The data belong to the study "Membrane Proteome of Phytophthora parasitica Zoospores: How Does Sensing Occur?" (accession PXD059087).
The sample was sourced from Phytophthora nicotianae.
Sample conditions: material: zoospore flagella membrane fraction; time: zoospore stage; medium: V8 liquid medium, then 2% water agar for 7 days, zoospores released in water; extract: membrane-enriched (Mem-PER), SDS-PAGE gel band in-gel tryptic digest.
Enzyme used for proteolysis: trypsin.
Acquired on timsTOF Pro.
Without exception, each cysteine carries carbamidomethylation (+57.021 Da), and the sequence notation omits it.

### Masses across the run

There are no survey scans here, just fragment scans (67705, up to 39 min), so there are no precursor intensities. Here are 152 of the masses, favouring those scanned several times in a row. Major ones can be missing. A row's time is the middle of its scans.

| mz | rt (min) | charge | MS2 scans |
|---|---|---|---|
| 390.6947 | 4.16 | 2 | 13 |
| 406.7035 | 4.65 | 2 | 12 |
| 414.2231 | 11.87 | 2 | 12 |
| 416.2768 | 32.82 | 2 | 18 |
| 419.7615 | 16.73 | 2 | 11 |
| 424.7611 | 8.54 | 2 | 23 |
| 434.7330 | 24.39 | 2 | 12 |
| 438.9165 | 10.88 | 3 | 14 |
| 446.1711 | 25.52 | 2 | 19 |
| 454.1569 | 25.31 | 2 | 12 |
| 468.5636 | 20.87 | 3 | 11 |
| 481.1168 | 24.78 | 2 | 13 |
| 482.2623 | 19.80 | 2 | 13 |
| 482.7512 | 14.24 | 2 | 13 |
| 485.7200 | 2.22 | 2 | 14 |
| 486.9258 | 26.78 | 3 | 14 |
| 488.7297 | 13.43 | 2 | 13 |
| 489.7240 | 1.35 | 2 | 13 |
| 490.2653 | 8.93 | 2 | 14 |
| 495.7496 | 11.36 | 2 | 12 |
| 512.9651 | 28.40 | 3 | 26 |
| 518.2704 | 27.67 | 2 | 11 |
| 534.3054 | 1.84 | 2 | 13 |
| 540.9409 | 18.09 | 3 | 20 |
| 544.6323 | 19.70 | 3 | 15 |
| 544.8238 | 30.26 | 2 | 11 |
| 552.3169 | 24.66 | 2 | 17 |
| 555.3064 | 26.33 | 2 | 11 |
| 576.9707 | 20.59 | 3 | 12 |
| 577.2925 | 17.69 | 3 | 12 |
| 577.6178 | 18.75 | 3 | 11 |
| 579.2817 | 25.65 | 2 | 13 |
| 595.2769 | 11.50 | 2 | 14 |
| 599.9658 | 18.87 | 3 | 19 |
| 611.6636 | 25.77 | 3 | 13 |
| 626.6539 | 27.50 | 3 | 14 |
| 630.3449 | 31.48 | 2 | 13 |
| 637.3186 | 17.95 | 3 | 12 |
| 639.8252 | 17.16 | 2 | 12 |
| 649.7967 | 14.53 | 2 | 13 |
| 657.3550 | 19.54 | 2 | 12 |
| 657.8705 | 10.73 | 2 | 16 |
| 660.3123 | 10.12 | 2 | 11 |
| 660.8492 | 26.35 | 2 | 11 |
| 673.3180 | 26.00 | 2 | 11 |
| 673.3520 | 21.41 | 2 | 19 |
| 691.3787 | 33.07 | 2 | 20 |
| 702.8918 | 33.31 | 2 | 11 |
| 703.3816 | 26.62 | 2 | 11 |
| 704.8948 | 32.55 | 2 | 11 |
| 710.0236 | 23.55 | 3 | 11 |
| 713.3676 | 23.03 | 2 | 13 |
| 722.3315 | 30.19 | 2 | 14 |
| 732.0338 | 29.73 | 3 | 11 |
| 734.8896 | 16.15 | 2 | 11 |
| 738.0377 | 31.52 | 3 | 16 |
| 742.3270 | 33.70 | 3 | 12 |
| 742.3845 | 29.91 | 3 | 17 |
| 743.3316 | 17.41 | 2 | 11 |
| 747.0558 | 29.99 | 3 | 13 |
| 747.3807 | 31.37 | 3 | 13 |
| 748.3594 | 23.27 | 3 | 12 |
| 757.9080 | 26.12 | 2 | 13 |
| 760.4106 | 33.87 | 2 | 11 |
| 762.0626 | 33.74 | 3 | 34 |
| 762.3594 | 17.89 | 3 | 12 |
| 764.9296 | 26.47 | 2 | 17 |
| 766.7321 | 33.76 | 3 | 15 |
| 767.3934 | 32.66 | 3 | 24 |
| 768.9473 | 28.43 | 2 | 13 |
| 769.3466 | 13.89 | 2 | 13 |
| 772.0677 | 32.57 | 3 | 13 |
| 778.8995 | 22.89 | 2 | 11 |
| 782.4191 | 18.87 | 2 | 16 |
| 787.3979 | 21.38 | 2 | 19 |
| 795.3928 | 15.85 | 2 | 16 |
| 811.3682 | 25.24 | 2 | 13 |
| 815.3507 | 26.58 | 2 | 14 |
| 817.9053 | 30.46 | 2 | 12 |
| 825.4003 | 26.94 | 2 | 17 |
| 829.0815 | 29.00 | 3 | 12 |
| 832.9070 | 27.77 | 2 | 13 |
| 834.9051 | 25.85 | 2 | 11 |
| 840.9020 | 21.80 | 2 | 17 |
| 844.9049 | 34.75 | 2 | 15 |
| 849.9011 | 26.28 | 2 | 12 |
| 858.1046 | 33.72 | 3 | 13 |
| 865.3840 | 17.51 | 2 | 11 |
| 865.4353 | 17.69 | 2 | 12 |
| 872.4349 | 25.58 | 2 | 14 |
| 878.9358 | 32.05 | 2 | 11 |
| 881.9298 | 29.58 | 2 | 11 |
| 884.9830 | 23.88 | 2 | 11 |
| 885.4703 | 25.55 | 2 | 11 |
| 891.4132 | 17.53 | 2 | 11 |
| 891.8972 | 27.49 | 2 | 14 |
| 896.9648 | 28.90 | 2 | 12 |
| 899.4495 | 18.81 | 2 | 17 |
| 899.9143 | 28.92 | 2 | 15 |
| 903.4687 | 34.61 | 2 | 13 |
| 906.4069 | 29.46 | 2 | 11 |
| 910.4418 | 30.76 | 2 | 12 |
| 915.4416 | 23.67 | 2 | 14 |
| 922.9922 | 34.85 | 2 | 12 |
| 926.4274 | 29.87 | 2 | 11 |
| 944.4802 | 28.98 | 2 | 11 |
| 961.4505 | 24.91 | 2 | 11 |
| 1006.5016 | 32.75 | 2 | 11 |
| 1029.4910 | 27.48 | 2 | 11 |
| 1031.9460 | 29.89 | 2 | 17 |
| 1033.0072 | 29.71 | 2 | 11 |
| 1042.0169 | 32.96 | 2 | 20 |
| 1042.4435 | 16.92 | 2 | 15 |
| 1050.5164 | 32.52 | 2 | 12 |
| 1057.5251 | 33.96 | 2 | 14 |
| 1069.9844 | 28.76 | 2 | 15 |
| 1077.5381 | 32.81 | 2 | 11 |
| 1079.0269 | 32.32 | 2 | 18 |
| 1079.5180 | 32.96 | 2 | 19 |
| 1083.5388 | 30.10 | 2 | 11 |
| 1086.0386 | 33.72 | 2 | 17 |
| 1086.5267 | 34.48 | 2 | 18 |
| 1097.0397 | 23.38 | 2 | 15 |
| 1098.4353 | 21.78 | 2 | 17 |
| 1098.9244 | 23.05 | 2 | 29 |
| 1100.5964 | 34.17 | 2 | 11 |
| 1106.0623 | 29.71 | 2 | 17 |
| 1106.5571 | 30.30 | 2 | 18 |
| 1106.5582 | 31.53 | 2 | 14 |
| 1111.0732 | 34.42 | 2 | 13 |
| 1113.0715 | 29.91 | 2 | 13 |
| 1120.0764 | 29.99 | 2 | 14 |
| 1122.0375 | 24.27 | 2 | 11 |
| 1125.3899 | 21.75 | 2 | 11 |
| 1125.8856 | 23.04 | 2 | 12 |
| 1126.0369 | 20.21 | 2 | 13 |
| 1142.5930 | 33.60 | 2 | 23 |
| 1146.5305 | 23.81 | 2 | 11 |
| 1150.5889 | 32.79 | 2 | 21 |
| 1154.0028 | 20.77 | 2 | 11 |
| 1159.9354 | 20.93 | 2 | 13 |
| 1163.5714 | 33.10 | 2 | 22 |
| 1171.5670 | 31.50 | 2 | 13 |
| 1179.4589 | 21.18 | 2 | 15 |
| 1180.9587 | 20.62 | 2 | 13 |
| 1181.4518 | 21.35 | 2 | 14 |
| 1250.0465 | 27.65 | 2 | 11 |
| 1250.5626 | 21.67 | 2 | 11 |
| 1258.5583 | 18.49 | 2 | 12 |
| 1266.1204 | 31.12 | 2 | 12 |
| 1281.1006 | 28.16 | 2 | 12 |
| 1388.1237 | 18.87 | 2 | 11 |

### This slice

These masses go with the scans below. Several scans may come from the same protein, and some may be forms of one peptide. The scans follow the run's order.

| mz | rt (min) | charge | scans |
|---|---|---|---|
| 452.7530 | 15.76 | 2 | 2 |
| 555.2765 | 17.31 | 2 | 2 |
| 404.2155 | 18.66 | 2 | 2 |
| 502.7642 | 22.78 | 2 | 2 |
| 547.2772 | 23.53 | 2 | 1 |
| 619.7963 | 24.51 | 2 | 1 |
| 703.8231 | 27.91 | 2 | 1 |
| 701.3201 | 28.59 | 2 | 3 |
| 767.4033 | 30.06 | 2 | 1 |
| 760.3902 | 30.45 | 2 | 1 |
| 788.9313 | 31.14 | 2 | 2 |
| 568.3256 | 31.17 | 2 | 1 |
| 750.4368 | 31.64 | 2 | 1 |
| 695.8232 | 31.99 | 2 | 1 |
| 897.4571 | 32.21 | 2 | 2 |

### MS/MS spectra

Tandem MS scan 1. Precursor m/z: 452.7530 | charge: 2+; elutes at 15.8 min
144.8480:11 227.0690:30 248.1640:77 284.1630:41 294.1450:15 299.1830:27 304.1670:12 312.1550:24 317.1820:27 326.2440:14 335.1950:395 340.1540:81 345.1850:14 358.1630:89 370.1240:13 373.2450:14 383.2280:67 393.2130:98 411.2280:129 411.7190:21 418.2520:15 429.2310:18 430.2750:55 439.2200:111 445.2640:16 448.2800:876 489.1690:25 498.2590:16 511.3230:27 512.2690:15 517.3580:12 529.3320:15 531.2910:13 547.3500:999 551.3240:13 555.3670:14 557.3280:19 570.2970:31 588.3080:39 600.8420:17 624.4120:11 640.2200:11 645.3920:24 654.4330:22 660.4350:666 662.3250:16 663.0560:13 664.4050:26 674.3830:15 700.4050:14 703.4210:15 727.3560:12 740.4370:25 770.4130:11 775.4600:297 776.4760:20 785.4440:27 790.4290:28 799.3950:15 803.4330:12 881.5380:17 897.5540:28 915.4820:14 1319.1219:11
Labelled peaks:
* 248.1640 = y(2) +TK
* 335.1950 = y(3) +S
* 448.2800 = y(4) +I
* 547.3500 = y(5) +V
* 660.4350 = y(6) +L
* 775.4600 = y(7) +D
* 358.1630 = b(3) +EDL
* 317.1820 = y(3)-18
* 227.0690 = b(2)-18
* 340.1540 = b(3)-18
* 439.2200 = b(4)-18
* 326.2440 = internal LVI
First choice: EDLVISTK (confidence 85%); EDLVLSTK (confidence 15%)
I/L variants: identical fragment masses.
From: NADP-dependent oxidoreductase domain-containing protein (L916_03164, W2JKS6)

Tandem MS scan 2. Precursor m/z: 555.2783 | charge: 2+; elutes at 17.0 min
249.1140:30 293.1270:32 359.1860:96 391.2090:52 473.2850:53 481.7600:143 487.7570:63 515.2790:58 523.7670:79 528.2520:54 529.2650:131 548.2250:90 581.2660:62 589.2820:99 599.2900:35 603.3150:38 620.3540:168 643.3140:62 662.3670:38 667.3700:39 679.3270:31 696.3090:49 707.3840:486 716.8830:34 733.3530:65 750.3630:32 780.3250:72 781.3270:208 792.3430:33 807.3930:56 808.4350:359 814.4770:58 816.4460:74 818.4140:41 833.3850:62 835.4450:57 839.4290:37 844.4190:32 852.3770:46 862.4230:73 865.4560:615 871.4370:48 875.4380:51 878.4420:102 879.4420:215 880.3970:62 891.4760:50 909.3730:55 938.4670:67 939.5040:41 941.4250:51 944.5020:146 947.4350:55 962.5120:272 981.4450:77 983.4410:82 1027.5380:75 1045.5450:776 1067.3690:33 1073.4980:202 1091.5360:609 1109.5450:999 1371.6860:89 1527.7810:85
Labelled peaks:
* 473.2850 = y(4)
* 620.3540 = y(5) +F
* 707.3840 = y(6) +S
* 808.4350 = y(7) +T
* 865.4560 = y(8) +G
* 962.5120 = y(9) +P
* 481.7600 = y(9)^2+
* 944.5020 = y(9)-18
* 871.4370 = b(9)-64
* 1109.5450 = prec
* 603.3150 = internal PGTSFL
First choice: M(+15.99)PGTSFLQGR (confidence 99%)
From: PX domain-containing protein (L914_00686, W2P5U9)

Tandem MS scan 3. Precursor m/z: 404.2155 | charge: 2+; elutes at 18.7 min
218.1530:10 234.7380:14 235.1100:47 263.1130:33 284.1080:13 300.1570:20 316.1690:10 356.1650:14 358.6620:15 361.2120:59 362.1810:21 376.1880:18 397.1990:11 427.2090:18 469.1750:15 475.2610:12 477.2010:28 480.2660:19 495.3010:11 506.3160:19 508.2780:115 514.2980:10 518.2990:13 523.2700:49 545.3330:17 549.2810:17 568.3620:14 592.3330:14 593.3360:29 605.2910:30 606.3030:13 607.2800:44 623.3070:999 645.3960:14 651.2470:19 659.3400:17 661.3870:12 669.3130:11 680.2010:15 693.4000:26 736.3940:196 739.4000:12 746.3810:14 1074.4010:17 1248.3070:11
Labelled peaks:
* 361.2120 = y(3) +VDK
* 508.2780 = y(4) +F
* 623.3070 = y(5) +D
* 736.3940 = y(6) +L
* 300.1570 = b(3) +ALD
* 605.2910 = y(5)-18
* 376.1880 = internal LDF
* 475.2610 = internal LDFV
* 477.2010 = internal DFVD
First choice: ALDFVDK (confidence 95%)
From: NADP-dependent oxidoreductase domain-containing protein (L916_03164, W2JKS6)

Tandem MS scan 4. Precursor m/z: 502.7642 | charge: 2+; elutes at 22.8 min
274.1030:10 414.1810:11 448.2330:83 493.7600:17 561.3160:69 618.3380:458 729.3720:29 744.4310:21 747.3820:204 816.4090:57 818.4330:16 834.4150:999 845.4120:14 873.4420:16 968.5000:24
Labelled peaks:
* 448.2330 = y(3) +WSR
* 561.3160 = y(4) +L
* 618.3380 = y(5) +G
* 747.3820 = y(6) +E
* 834.4150 = y(7) +S
* 729.3720 = y(6)-18
* 816.4090 = y(7)-18
* 493.7600 = prec-18^2+
* 274.1030 = internal SEG
First choice: GISEGLWSR (confidence 99%)
From: NADP-dependent oxidoreductase domain-containing protein (L916_03164, W2JKS6)

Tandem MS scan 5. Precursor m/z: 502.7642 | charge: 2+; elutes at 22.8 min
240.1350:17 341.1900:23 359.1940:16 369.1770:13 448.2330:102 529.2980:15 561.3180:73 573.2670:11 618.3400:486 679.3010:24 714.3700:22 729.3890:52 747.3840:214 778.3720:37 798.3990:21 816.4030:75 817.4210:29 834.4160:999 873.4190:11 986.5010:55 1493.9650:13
Same precursor as scan 4 and at about the same time. Shared peaks include that scan's y(3), y(4), y(5), y(6) and y(7).
Labelled peaks:
* 448.2330 = y(3) +WSR
* 561.3180 = y(4) +L
* 618.3400 = y(5) +G
* 747.3840 = y(6) +E
* 834.4160 = y(7) +S
* 816.4030 = y(7)-18
* 240.1350 = b(3)-18
* 369.1770 = b(4)-18
First choice: GISEGLWSR (confidence 99%)
From: NADP-dependent oxidoreductase domain-containing protein (L916_03164, W2JKS6)

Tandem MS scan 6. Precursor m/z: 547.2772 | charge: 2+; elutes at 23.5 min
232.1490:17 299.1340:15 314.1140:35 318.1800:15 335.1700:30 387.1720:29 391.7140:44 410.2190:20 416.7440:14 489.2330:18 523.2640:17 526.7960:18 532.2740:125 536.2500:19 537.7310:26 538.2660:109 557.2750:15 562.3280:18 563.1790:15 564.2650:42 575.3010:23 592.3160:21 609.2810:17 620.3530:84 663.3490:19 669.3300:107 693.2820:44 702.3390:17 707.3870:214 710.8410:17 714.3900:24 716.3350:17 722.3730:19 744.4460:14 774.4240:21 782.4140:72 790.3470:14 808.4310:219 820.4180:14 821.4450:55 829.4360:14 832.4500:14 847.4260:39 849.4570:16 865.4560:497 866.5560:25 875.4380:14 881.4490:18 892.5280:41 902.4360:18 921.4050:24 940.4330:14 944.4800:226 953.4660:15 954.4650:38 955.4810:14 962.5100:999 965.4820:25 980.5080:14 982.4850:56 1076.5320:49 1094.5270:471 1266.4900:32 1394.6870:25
Against scan 2, this peptide measures about 16.00 Da lighter. Recurring here: scan 2's y(5), y(6), y(7), y(8) and y(9).
Labelled peaks:
* 620.3530 = y(5)
* 707.3870 = y(6) +S
* 808.4310 = y(7) +T
* 865.4560 = y(8) +G
* 962.5100 = y(9) +P
* 387.1720 = b(4)
First choice: MPGTSFLQGR (confidence 99%)
From: PX domain-containing protein (L914_00686, W2P5U9)

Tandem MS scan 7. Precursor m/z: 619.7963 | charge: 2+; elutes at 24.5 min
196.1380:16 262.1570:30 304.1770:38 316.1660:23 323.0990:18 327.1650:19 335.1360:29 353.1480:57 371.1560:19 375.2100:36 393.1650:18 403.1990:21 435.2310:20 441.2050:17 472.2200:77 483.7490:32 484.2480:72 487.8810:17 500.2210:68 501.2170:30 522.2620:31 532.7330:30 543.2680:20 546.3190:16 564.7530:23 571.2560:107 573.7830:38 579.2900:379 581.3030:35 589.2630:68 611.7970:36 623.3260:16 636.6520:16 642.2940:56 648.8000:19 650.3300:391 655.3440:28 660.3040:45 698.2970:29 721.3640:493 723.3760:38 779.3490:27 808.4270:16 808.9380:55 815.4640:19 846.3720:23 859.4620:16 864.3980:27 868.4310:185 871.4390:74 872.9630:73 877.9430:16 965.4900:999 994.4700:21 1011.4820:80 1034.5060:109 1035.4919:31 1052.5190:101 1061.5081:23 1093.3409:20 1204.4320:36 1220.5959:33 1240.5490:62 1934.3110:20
Labelled peaks:
* 522.2620 = y(4)
* 579.2900 = y(5) +G
* 650.3300 = y(6) +A
* 721.3640 = y(7) +A
* 868.4310 = y(8) +F
* 965.4900 = y(9) +P
* 1052.5190 = y(10) +S
* 371.1560 = b(4)
* 589.2630 = b(6) +FA
* 660.3040 = b(7) +A
* 864.3980 = b(9) +GF
* 1034.5060 = y(10)-18
* 1035.4919 = y(10)-17
* 353.1480 = b(4)-18
* 500.2210 = b(5)-18
* 571.2560 = b(6)-18
* 642.2940 = b(7)-18
* 846.3720 = b(9)-18
* 316.1660 = internal PFA
* 403.1990 = internal SPFA
First choice: EGSPFAAGFAER (confidence 99%)
From: NADP-dependent oxidoreductase domain-containing protein (L916_03164, W2JKS6)

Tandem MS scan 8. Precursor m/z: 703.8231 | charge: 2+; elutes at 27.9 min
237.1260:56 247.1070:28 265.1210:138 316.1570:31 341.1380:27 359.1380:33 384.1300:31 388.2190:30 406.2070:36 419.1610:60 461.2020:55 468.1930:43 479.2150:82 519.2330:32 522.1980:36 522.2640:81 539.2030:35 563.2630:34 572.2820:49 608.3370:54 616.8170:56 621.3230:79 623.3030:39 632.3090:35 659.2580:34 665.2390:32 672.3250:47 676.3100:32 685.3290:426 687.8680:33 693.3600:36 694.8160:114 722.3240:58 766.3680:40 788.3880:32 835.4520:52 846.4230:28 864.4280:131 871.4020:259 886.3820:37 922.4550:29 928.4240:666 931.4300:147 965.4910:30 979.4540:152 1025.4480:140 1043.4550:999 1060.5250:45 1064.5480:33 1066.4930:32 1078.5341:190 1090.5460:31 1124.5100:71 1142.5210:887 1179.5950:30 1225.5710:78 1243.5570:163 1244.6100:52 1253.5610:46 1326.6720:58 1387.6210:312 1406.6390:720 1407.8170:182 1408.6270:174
Labelled peaks:
* 522.2640 = y(4)
* 685.3290 = y(5) +Y
* 871.4020 = y(6) +W
* 928.4240 = y(7) +G
* 1043.4550 = y(8) +D
* 1142.5210 = y(9) +V
* 1243.5570 = y(10) +T
* 265.1210 = b(2) +YT
* 479.2150 = b(4) +VD
* 722.3240 = b(6) +GW
* 621.3230 = y(5)-64
* 864.4280 = y(7)-64
* 979.4540 = y(8)-64
* 1025.4480 = y(8)-18
* 1124.5100 = y(9)-18
* 1225.5710 = y(10)-18
* 247.1070 = b(2)-18
* 461.2020 = b(4)-18
* 237.1260 = a(2)
* 694.8160 = prec-18^2+
* 1406.6390 = prec
* 359.1380 = internal DGW
* 522.1980 = internal DGWY
First choice: YTVDGWYEM(+15.99)VK (confidence 99%)
From: NADP-dependent oxidoreductase domain-containing protein (L916_03164, W2JKS6)

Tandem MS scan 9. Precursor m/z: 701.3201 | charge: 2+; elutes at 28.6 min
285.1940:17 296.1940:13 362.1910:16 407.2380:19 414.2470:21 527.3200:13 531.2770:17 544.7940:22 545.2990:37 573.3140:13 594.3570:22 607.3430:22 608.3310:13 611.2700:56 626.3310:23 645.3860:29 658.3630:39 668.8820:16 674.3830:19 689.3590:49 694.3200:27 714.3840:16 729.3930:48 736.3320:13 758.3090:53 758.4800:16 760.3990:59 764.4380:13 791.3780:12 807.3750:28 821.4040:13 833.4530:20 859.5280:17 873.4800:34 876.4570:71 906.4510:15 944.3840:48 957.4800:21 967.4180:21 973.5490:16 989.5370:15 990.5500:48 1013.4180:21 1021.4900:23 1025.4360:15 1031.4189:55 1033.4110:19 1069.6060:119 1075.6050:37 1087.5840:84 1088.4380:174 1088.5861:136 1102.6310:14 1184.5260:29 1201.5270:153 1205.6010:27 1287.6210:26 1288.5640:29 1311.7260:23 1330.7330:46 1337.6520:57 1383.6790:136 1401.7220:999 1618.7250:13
Labelled peaks:
* 611.2700 = y(5)
* 758.3090 = y(6) +M(+15.99)
* 944.3840 = y(7) +W
* 1031.4189 = y(8) +S
* 1088.4380 = y(9) +G
* 1201.5270 = y(10) +L
* 1288.5640 = y(11) +S
* 791.3780 = b(7)
* 967.4180 = y(8)-64
* 1013.4180 = y(8)-18
* 296.1940 = b(3)-18
* 626.3310 = b(6)-18
First choice: LSLGSWM(+15.99)GYDEK (confidence 99%)
From: NADP-dependent oxidoreductase domain-containing protein (L916_03164, W2JKS6)

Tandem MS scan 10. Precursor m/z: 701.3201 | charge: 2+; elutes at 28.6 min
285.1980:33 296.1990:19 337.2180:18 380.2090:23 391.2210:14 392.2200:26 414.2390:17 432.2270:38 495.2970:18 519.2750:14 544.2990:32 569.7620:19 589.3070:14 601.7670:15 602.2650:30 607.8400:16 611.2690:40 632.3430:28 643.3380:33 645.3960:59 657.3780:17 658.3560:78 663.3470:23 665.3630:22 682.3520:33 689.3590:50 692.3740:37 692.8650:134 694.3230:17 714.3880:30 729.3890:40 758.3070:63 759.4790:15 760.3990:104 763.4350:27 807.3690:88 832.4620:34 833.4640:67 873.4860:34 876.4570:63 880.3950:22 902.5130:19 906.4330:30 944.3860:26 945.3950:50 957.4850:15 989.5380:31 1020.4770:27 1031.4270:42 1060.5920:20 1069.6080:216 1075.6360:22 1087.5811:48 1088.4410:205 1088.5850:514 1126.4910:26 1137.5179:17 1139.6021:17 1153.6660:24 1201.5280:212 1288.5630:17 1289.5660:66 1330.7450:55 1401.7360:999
The same precursor as scan 9 and at about the same time. Recurring here: that scan's y(5), y(6), y(7), y(8), y(9), y(10) and y(11).
Labelled peaks:
* 611.2690 = y(5)
* 758.3070 = y(6) +M(+15.99)
* 944.3860 = y(7) +W
* 1031.4270 = y(8) +S
* 1088.4410 = y(9) +G
* 1201.5280 = y(10) +L
* 1288.5630 = y(11) +S
* 1126.4910 = b(10)
* 296.1990 = b(3)-18
First choice: LSLGSWM(+15.99)GYDEK (confidence 99%)
From: NADP-dependent oxidoreductase domain-containing protein (L916_03164, W2JKS6)

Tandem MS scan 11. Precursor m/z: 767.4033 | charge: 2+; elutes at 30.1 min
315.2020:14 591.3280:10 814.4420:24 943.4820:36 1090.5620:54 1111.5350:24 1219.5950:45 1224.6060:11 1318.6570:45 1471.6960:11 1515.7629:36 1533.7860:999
Labelled peaks:
* 814.4420 = y(6)
* 943.4820 = y(7) +E
* 1090.5620 = y(8) +F
* 1219.5950 = y(9) +E
* 1318.6570 = y(10) +V
* 315.2020 = b(3) +SKV
* 1111.5350 = b(9)
* 1224.6060 = b(10) +L
* 1533.7860 = prec
First choice: SKVEFEYLDLYK (confidence 99%)
From: NADP-dependent oxidoreductase domain-containing protein (L916_03164, W2JKS6)

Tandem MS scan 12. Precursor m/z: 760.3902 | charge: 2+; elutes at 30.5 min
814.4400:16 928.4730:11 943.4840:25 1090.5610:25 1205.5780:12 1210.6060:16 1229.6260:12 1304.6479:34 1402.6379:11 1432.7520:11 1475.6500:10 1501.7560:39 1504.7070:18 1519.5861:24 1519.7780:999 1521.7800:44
Labelled peaks:
* 814.4400 = y(6)
* 943.4840 = y(7) +E
* 1090.5610 = y(8) +F
* 1205.5780 = y(9) +D
* 1304.6479 = y(10) +V
* 1432.7520 = y(11) +K
* 1210.6060 = b(10)
* 1519.7780 = prec
First choice: SKVDFEYLDLYK (confidence 90%)
From: a variant or close relative of NADP-dependent oxidoreductase domain-containing protein (L916_03164, W2JKS6)

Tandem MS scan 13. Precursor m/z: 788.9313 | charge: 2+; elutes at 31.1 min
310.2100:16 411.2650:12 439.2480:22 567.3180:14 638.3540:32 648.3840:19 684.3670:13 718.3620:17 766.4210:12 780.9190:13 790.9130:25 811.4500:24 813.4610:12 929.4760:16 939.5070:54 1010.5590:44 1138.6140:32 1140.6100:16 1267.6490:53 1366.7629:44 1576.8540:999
Labelled peaks:
* 648.3840 = y(5)
* 811.4500 = y(6) +Y
* 939.5070 = y(7) +Q
* 1010.5590 = y(8) +A
* 1138.6140 = y(9) +Q
* 1267.6490 = y(10) +E
* 310.2100 = b(3) +PIV
* 567.3180 = b(5) +EQ
* 638.3540 = b(6) +A
* 766.4210 = b(7) +Q
* 929.4760 = b(8) +Y
* 1576.8540 = prec
First choice: PIVEQAQYNIFVR (confidence 99%)
From: NADP-dependent oxidoreductase domain-containing protein (L916_03164, W2JKS6)

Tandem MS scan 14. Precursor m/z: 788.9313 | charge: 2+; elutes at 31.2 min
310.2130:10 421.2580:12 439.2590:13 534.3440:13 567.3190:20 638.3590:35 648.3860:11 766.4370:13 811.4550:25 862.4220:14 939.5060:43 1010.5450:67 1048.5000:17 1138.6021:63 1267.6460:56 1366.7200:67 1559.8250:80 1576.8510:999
Same precursor as scan 13 and at about the same time. Recurring here: scan 13's b(5), b(6), y(5), y(6), y(7), y(8), y(9) and y(10).
Labelled peaks:
* 421.2580 = y(3) +FVR
* 534.3440 = y(4) +I
* 648.3860 = y(5) +N
* 811.4550 = y(6) +Y
* 939.5060 = y(7) +Q
* 1010.5450 = y(8) +A
* 1138.6021 = y(9) +Q
* 1267.6460 = y(10) +E
* 1366.7200 = y(11) +V
* 310.2130 = b(3) +PIV
* 439.2590 = b(4) +E
* 567.3190 = b(5) +Q
* 638.3590 = b(6) +A
* 1576.8510 = prec
First choice: PIVEQAQYNIFVR (confidence 99%)
From: NADP-dependent oxidoreductase domain-containing protein (L916_03164, W2JKS6)

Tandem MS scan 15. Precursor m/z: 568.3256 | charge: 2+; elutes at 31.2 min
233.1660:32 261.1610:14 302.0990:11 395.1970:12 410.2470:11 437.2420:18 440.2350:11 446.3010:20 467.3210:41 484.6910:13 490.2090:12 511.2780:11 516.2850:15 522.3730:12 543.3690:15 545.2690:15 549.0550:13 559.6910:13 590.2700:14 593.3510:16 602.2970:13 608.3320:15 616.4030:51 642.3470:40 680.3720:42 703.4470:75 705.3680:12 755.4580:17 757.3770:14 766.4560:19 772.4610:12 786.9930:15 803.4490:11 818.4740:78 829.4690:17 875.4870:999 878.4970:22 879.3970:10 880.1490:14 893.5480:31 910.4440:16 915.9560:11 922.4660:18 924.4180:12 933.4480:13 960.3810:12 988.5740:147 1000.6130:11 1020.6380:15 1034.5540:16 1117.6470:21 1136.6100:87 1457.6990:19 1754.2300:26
Labelled peaks:
* 446.3010 = y(4)
* 616.4030 = y(6) +GL
* 703.4470 = y(7) +S
* 818.4740 = y(8) +D
* 875.4870 = y(9) +G
* 988.5740 = y(10) +L
* 261.1610 = b(2) +FL
* 233.1660 = a(2)
First choice: FLGDSGLLVSK (confidence 99%)
From: NADP-dependent oxidoreductase domain-containing protein (L916_03164, W2JKS6)

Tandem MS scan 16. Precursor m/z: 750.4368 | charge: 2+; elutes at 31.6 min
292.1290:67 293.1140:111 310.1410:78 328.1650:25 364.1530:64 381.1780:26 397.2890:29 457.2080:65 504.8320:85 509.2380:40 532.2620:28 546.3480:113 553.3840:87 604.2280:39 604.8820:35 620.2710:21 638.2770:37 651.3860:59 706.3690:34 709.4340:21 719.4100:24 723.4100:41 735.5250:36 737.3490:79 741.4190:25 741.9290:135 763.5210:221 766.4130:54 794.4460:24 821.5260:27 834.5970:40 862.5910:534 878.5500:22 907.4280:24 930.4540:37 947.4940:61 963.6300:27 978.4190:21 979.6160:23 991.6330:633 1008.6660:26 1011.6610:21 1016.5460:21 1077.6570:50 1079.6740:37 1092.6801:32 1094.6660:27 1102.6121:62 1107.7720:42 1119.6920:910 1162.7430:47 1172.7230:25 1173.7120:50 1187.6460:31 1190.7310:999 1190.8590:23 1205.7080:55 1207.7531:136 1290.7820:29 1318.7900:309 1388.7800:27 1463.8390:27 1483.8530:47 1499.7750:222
Labelled peaks:
* 310.1410 = y(2) +QY
* 381.1780 = y(3) +A
* 509.2380 = y(4) +Q
* 638.2770 = y(5) +E
* 737.3490 = y(6) +V
* 947.4940 = y(8) +PI
* 553.3840 = b(5)
* 763.5210 = b(7) +PI
* 862.5910 = b(8) +V
* 991.6330 = b(9) +E
* 1119.6920 = b(10) +Q
* 1190.7310 = b(11) +A
* 1318.7900 = b(12) +Q
* 292.1290 = y(2)-18
* 293.1140 = y(2)-17
* 364.1530 = y(3)-17
* 620.2710 = y(5)-18
* 930.4540 = y(8)-17
* 1172.7230 = b(11)-18
* 1173.7120 = b(11)-17
* 651.3860 = b(12)-17^2+
* 735.5250 = a(7)
* 834.5970 = a(8)
* 741.9290 = prec-17^2+
* 328.1650 = internal QAQ
* 457.2080 = internal EQAQ
First choice: LGLIRPIVEQAQY (confidence 99%)
From: NADP-dependent oxidoreductase domain-containing protein (L916_03164, W2JKS6)

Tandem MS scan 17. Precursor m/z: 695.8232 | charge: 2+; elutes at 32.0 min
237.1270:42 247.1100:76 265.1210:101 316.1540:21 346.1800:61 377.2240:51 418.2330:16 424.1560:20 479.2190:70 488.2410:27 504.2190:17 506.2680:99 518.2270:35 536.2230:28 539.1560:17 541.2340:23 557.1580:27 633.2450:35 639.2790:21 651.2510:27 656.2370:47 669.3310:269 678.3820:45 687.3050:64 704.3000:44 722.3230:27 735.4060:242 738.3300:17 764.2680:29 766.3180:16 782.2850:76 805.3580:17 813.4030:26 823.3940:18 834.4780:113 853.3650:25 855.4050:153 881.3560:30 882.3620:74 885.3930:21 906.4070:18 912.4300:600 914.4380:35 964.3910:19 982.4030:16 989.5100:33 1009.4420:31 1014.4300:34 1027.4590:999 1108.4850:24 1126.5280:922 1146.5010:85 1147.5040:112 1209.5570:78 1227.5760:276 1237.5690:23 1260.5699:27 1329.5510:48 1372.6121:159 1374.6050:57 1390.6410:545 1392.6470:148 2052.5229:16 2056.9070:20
Relative to scan 8, the neutral mass is about 16.00 Da lighter. Recurring here: that scan's b(2), b(4) and b(6). Shifted by that mass: scan 8's y(4) to 506.2680, y(5) to 669.3310, y(6) to 855.4050, y(7) to 912.4300, y(8) to 1027.4590.
Labelled peaks:
* 377.2240 = y(3) +MVK
* 506.2680 = y(4) +E
* 669.3310 = y(5) +Y
* 855.4050 = y(6) +W
* 912.4300 = y(7) +G
* 1027.4590 = y(8) +D
* 1126.5280 = y(9) +V
* 1227.5760 = y(10) +T
* 265.1210 = b(2) +YT
* 479.2190 = b(4) +VD
* 722.3230 = b(6) +GW
* 885.3930 = b(7) +Y
* 1014.4300 = b(8) +E
* 1009.4420 = y(8)-18
* 1209.5570 = y(10)-18
* 247.1100 = b(2)-18
* 346.1800 = b(3)-18
* 518.2270 = b(5)-18
* 704.3000 = b(6)-18
* 237.1270 = a(2)
* 687.3050 = prec-17^2+
* 1390.6410 = prec
* 316.1540 = internal TVD
* 424.1560 = internal YEM
First choice: YTVDGWYEMVK (confidence 99%)
From: NADP-dependent oxidoreductase domain-containing protein (L916_03164, W2JKS6)

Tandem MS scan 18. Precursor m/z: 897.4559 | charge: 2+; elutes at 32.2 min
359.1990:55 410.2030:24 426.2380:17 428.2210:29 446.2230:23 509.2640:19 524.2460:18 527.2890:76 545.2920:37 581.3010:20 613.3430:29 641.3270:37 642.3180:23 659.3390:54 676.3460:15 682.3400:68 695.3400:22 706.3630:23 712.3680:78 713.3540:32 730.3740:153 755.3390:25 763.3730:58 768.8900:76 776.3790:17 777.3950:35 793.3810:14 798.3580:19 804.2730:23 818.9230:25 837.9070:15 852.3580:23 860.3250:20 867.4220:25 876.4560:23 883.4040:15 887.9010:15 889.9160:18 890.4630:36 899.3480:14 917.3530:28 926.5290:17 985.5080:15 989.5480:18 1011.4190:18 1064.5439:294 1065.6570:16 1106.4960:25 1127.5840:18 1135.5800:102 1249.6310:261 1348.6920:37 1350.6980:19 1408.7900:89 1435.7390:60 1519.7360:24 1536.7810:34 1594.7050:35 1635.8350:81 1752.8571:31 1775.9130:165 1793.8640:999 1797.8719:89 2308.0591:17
Labelled peaks:
* 581.3010 = y(5)
* 682.3400 = y(6) +T
* 1064.5439 = y(9) +PVW
* 1135.5800 = y(10) +A
* 1249.6310 = y(11) +N
* 1348.6920 = y(12) +V
* 1435.7390 = y(13) +S
* 1536.7810 = y(14) +T
* 768.8900 = y(14)^2+
* 1635.8350 = y(15) +V
* 359.1990 = b(4)
* 446.2230 = b(5) +S
* 545.2920 = b(6) +V
* 659.3390 = b(7) +N
* 730.3740 = b(8) +A
* 1519.7360 = y(14)-17
* 428.2210 = b(5)-18
* 527.2890 = b(6)-18
* 641.3270 = b(7)-18
* 642.3180 = b(7)-17
* 712.3680 = b(8)-18
* 713.3540 = b(8)-17
First choice: SAVTSVNAPVWTFTADK (confidence 99%)
From: PX domain-containing protein (L914_00686, W2P5U9)

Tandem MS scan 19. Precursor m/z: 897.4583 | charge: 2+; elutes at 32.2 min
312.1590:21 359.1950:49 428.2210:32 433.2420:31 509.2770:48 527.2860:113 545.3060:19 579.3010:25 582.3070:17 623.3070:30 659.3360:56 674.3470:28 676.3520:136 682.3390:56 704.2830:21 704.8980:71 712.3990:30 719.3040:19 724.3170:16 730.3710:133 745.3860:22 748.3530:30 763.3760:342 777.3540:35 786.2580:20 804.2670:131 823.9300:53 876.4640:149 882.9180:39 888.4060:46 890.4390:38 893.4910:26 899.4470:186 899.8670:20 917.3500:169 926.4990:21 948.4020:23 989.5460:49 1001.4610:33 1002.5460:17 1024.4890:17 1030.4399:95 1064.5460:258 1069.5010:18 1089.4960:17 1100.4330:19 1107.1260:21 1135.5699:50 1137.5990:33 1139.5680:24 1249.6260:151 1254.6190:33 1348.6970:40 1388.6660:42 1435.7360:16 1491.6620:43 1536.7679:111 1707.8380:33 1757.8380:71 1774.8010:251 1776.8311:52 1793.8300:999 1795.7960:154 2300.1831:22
The same precursor as scan 18 and at about the same time. Shared peaks include that scan's b(8), y(6), y(9), y(10), y(11), y(12), y(13) and y(14).
Labelled peaks:
* 682.3390 = y(6)
* 1064.5460 = y(9) +PVW
* 1135.5699 = y(10) +A
* 1249.6260 = y(11) +N
* 1348.6970 = y(12) +V
* 1435.7360 = y(13) +S
* 1536.7679 = y(14) +T
* 359.1950 = b(4)
* 659.3360 = b(7) +SVN
* 730.3710 = b(8) +A
* 926.4990 = b(10) +PV
* 428.2210 = b(5)-18
* 527.2860 = b(6)-18
First choice: SAVTSVNAPVWTFTADK (confidence 99%)
From: PX domain-containing protein (L914_00686, W2P5U9)

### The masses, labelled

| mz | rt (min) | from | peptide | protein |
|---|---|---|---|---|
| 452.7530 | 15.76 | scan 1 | EDLVISTK | NADP-dependent oxidoreductase domain-containing protein (W2JKS6) |
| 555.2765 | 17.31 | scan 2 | M(+15.99)PGTSFLQGR | PX domain-containing protein (W2P5U9) |
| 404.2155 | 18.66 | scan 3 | ALDFVDK | NADP-dependent oxidoreductase domain-containing protein (W2JKS6) |
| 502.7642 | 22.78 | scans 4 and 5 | GISEGLWSR | NADP-dependent oxidoreductase domain-containing protein (W2JKS6) |
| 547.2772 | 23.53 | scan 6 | MPGTSFLQGR | PX domain-containing protein (W2P5U9) |
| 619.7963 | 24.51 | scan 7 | EGSPFAAGFAER | NADP-dependent oxidoreductase domain-containing protein (W2JKS6) |
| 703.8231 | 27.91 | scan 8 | YTVDGWYEM(+15.99)VK | NADP-dependent oxidoreductase domain-containing protein (W2JKS6) |
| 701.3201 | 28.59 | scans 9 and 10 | LSLGSWM(+15.99)GYDEK | NADP-dependent oxidoreductase domain-containing protein (W2JKS6) |
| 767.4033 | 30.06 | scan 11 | SKVEFEYLDLYK | NADP-dependent oxidoreductase domain-containing protein (W2JKS6) |
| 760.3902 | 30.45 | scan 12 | SKVDFEYLDLYK | a variant or close relative of NADP-dependent oxidoreductase domain-containing protein (W2JKS6) |
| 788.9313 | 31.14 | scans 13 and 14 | PIVEQAQYNIFVR | NADP-dependent oxidoreductase domain-containing protein (W2JKS6) |
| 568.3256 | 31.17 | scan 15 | FLGDSGLLVSK | NADP-dependent oxidoreductase domain-containing protein (W2JKS6) |
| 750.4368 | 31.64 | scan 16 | LGLIRPIVEQAQY | NADP-dependent oxidoreductase domain-containing protein (W2JKS6) |
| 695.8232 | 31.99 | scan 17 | YTVDGWYEMVK | NADP-dependent oxidoreductase domain-containing protein (W2JKS6) |
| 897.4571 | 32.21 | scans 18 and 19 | SAVTSVNAPVWTFTADK | PX domain-containing protein (W2P5U9) |

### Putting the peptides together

- Scans 1, 3, 4, 5, 7, 8, 9, 10, 11, 12, 13, 14, 15, 16 and 17: 11 peptides of NADP-dependent oxidoreductase domain-containing protein (L916_03164, W2JKS6) or of its close relatives.
- Scans 2, 6, 18 and 19: 2 peptides of PX domain-containing protein (L914_00686, W2P5U9). These scans cover residues 162-178 and 228-237 of its 275 residues.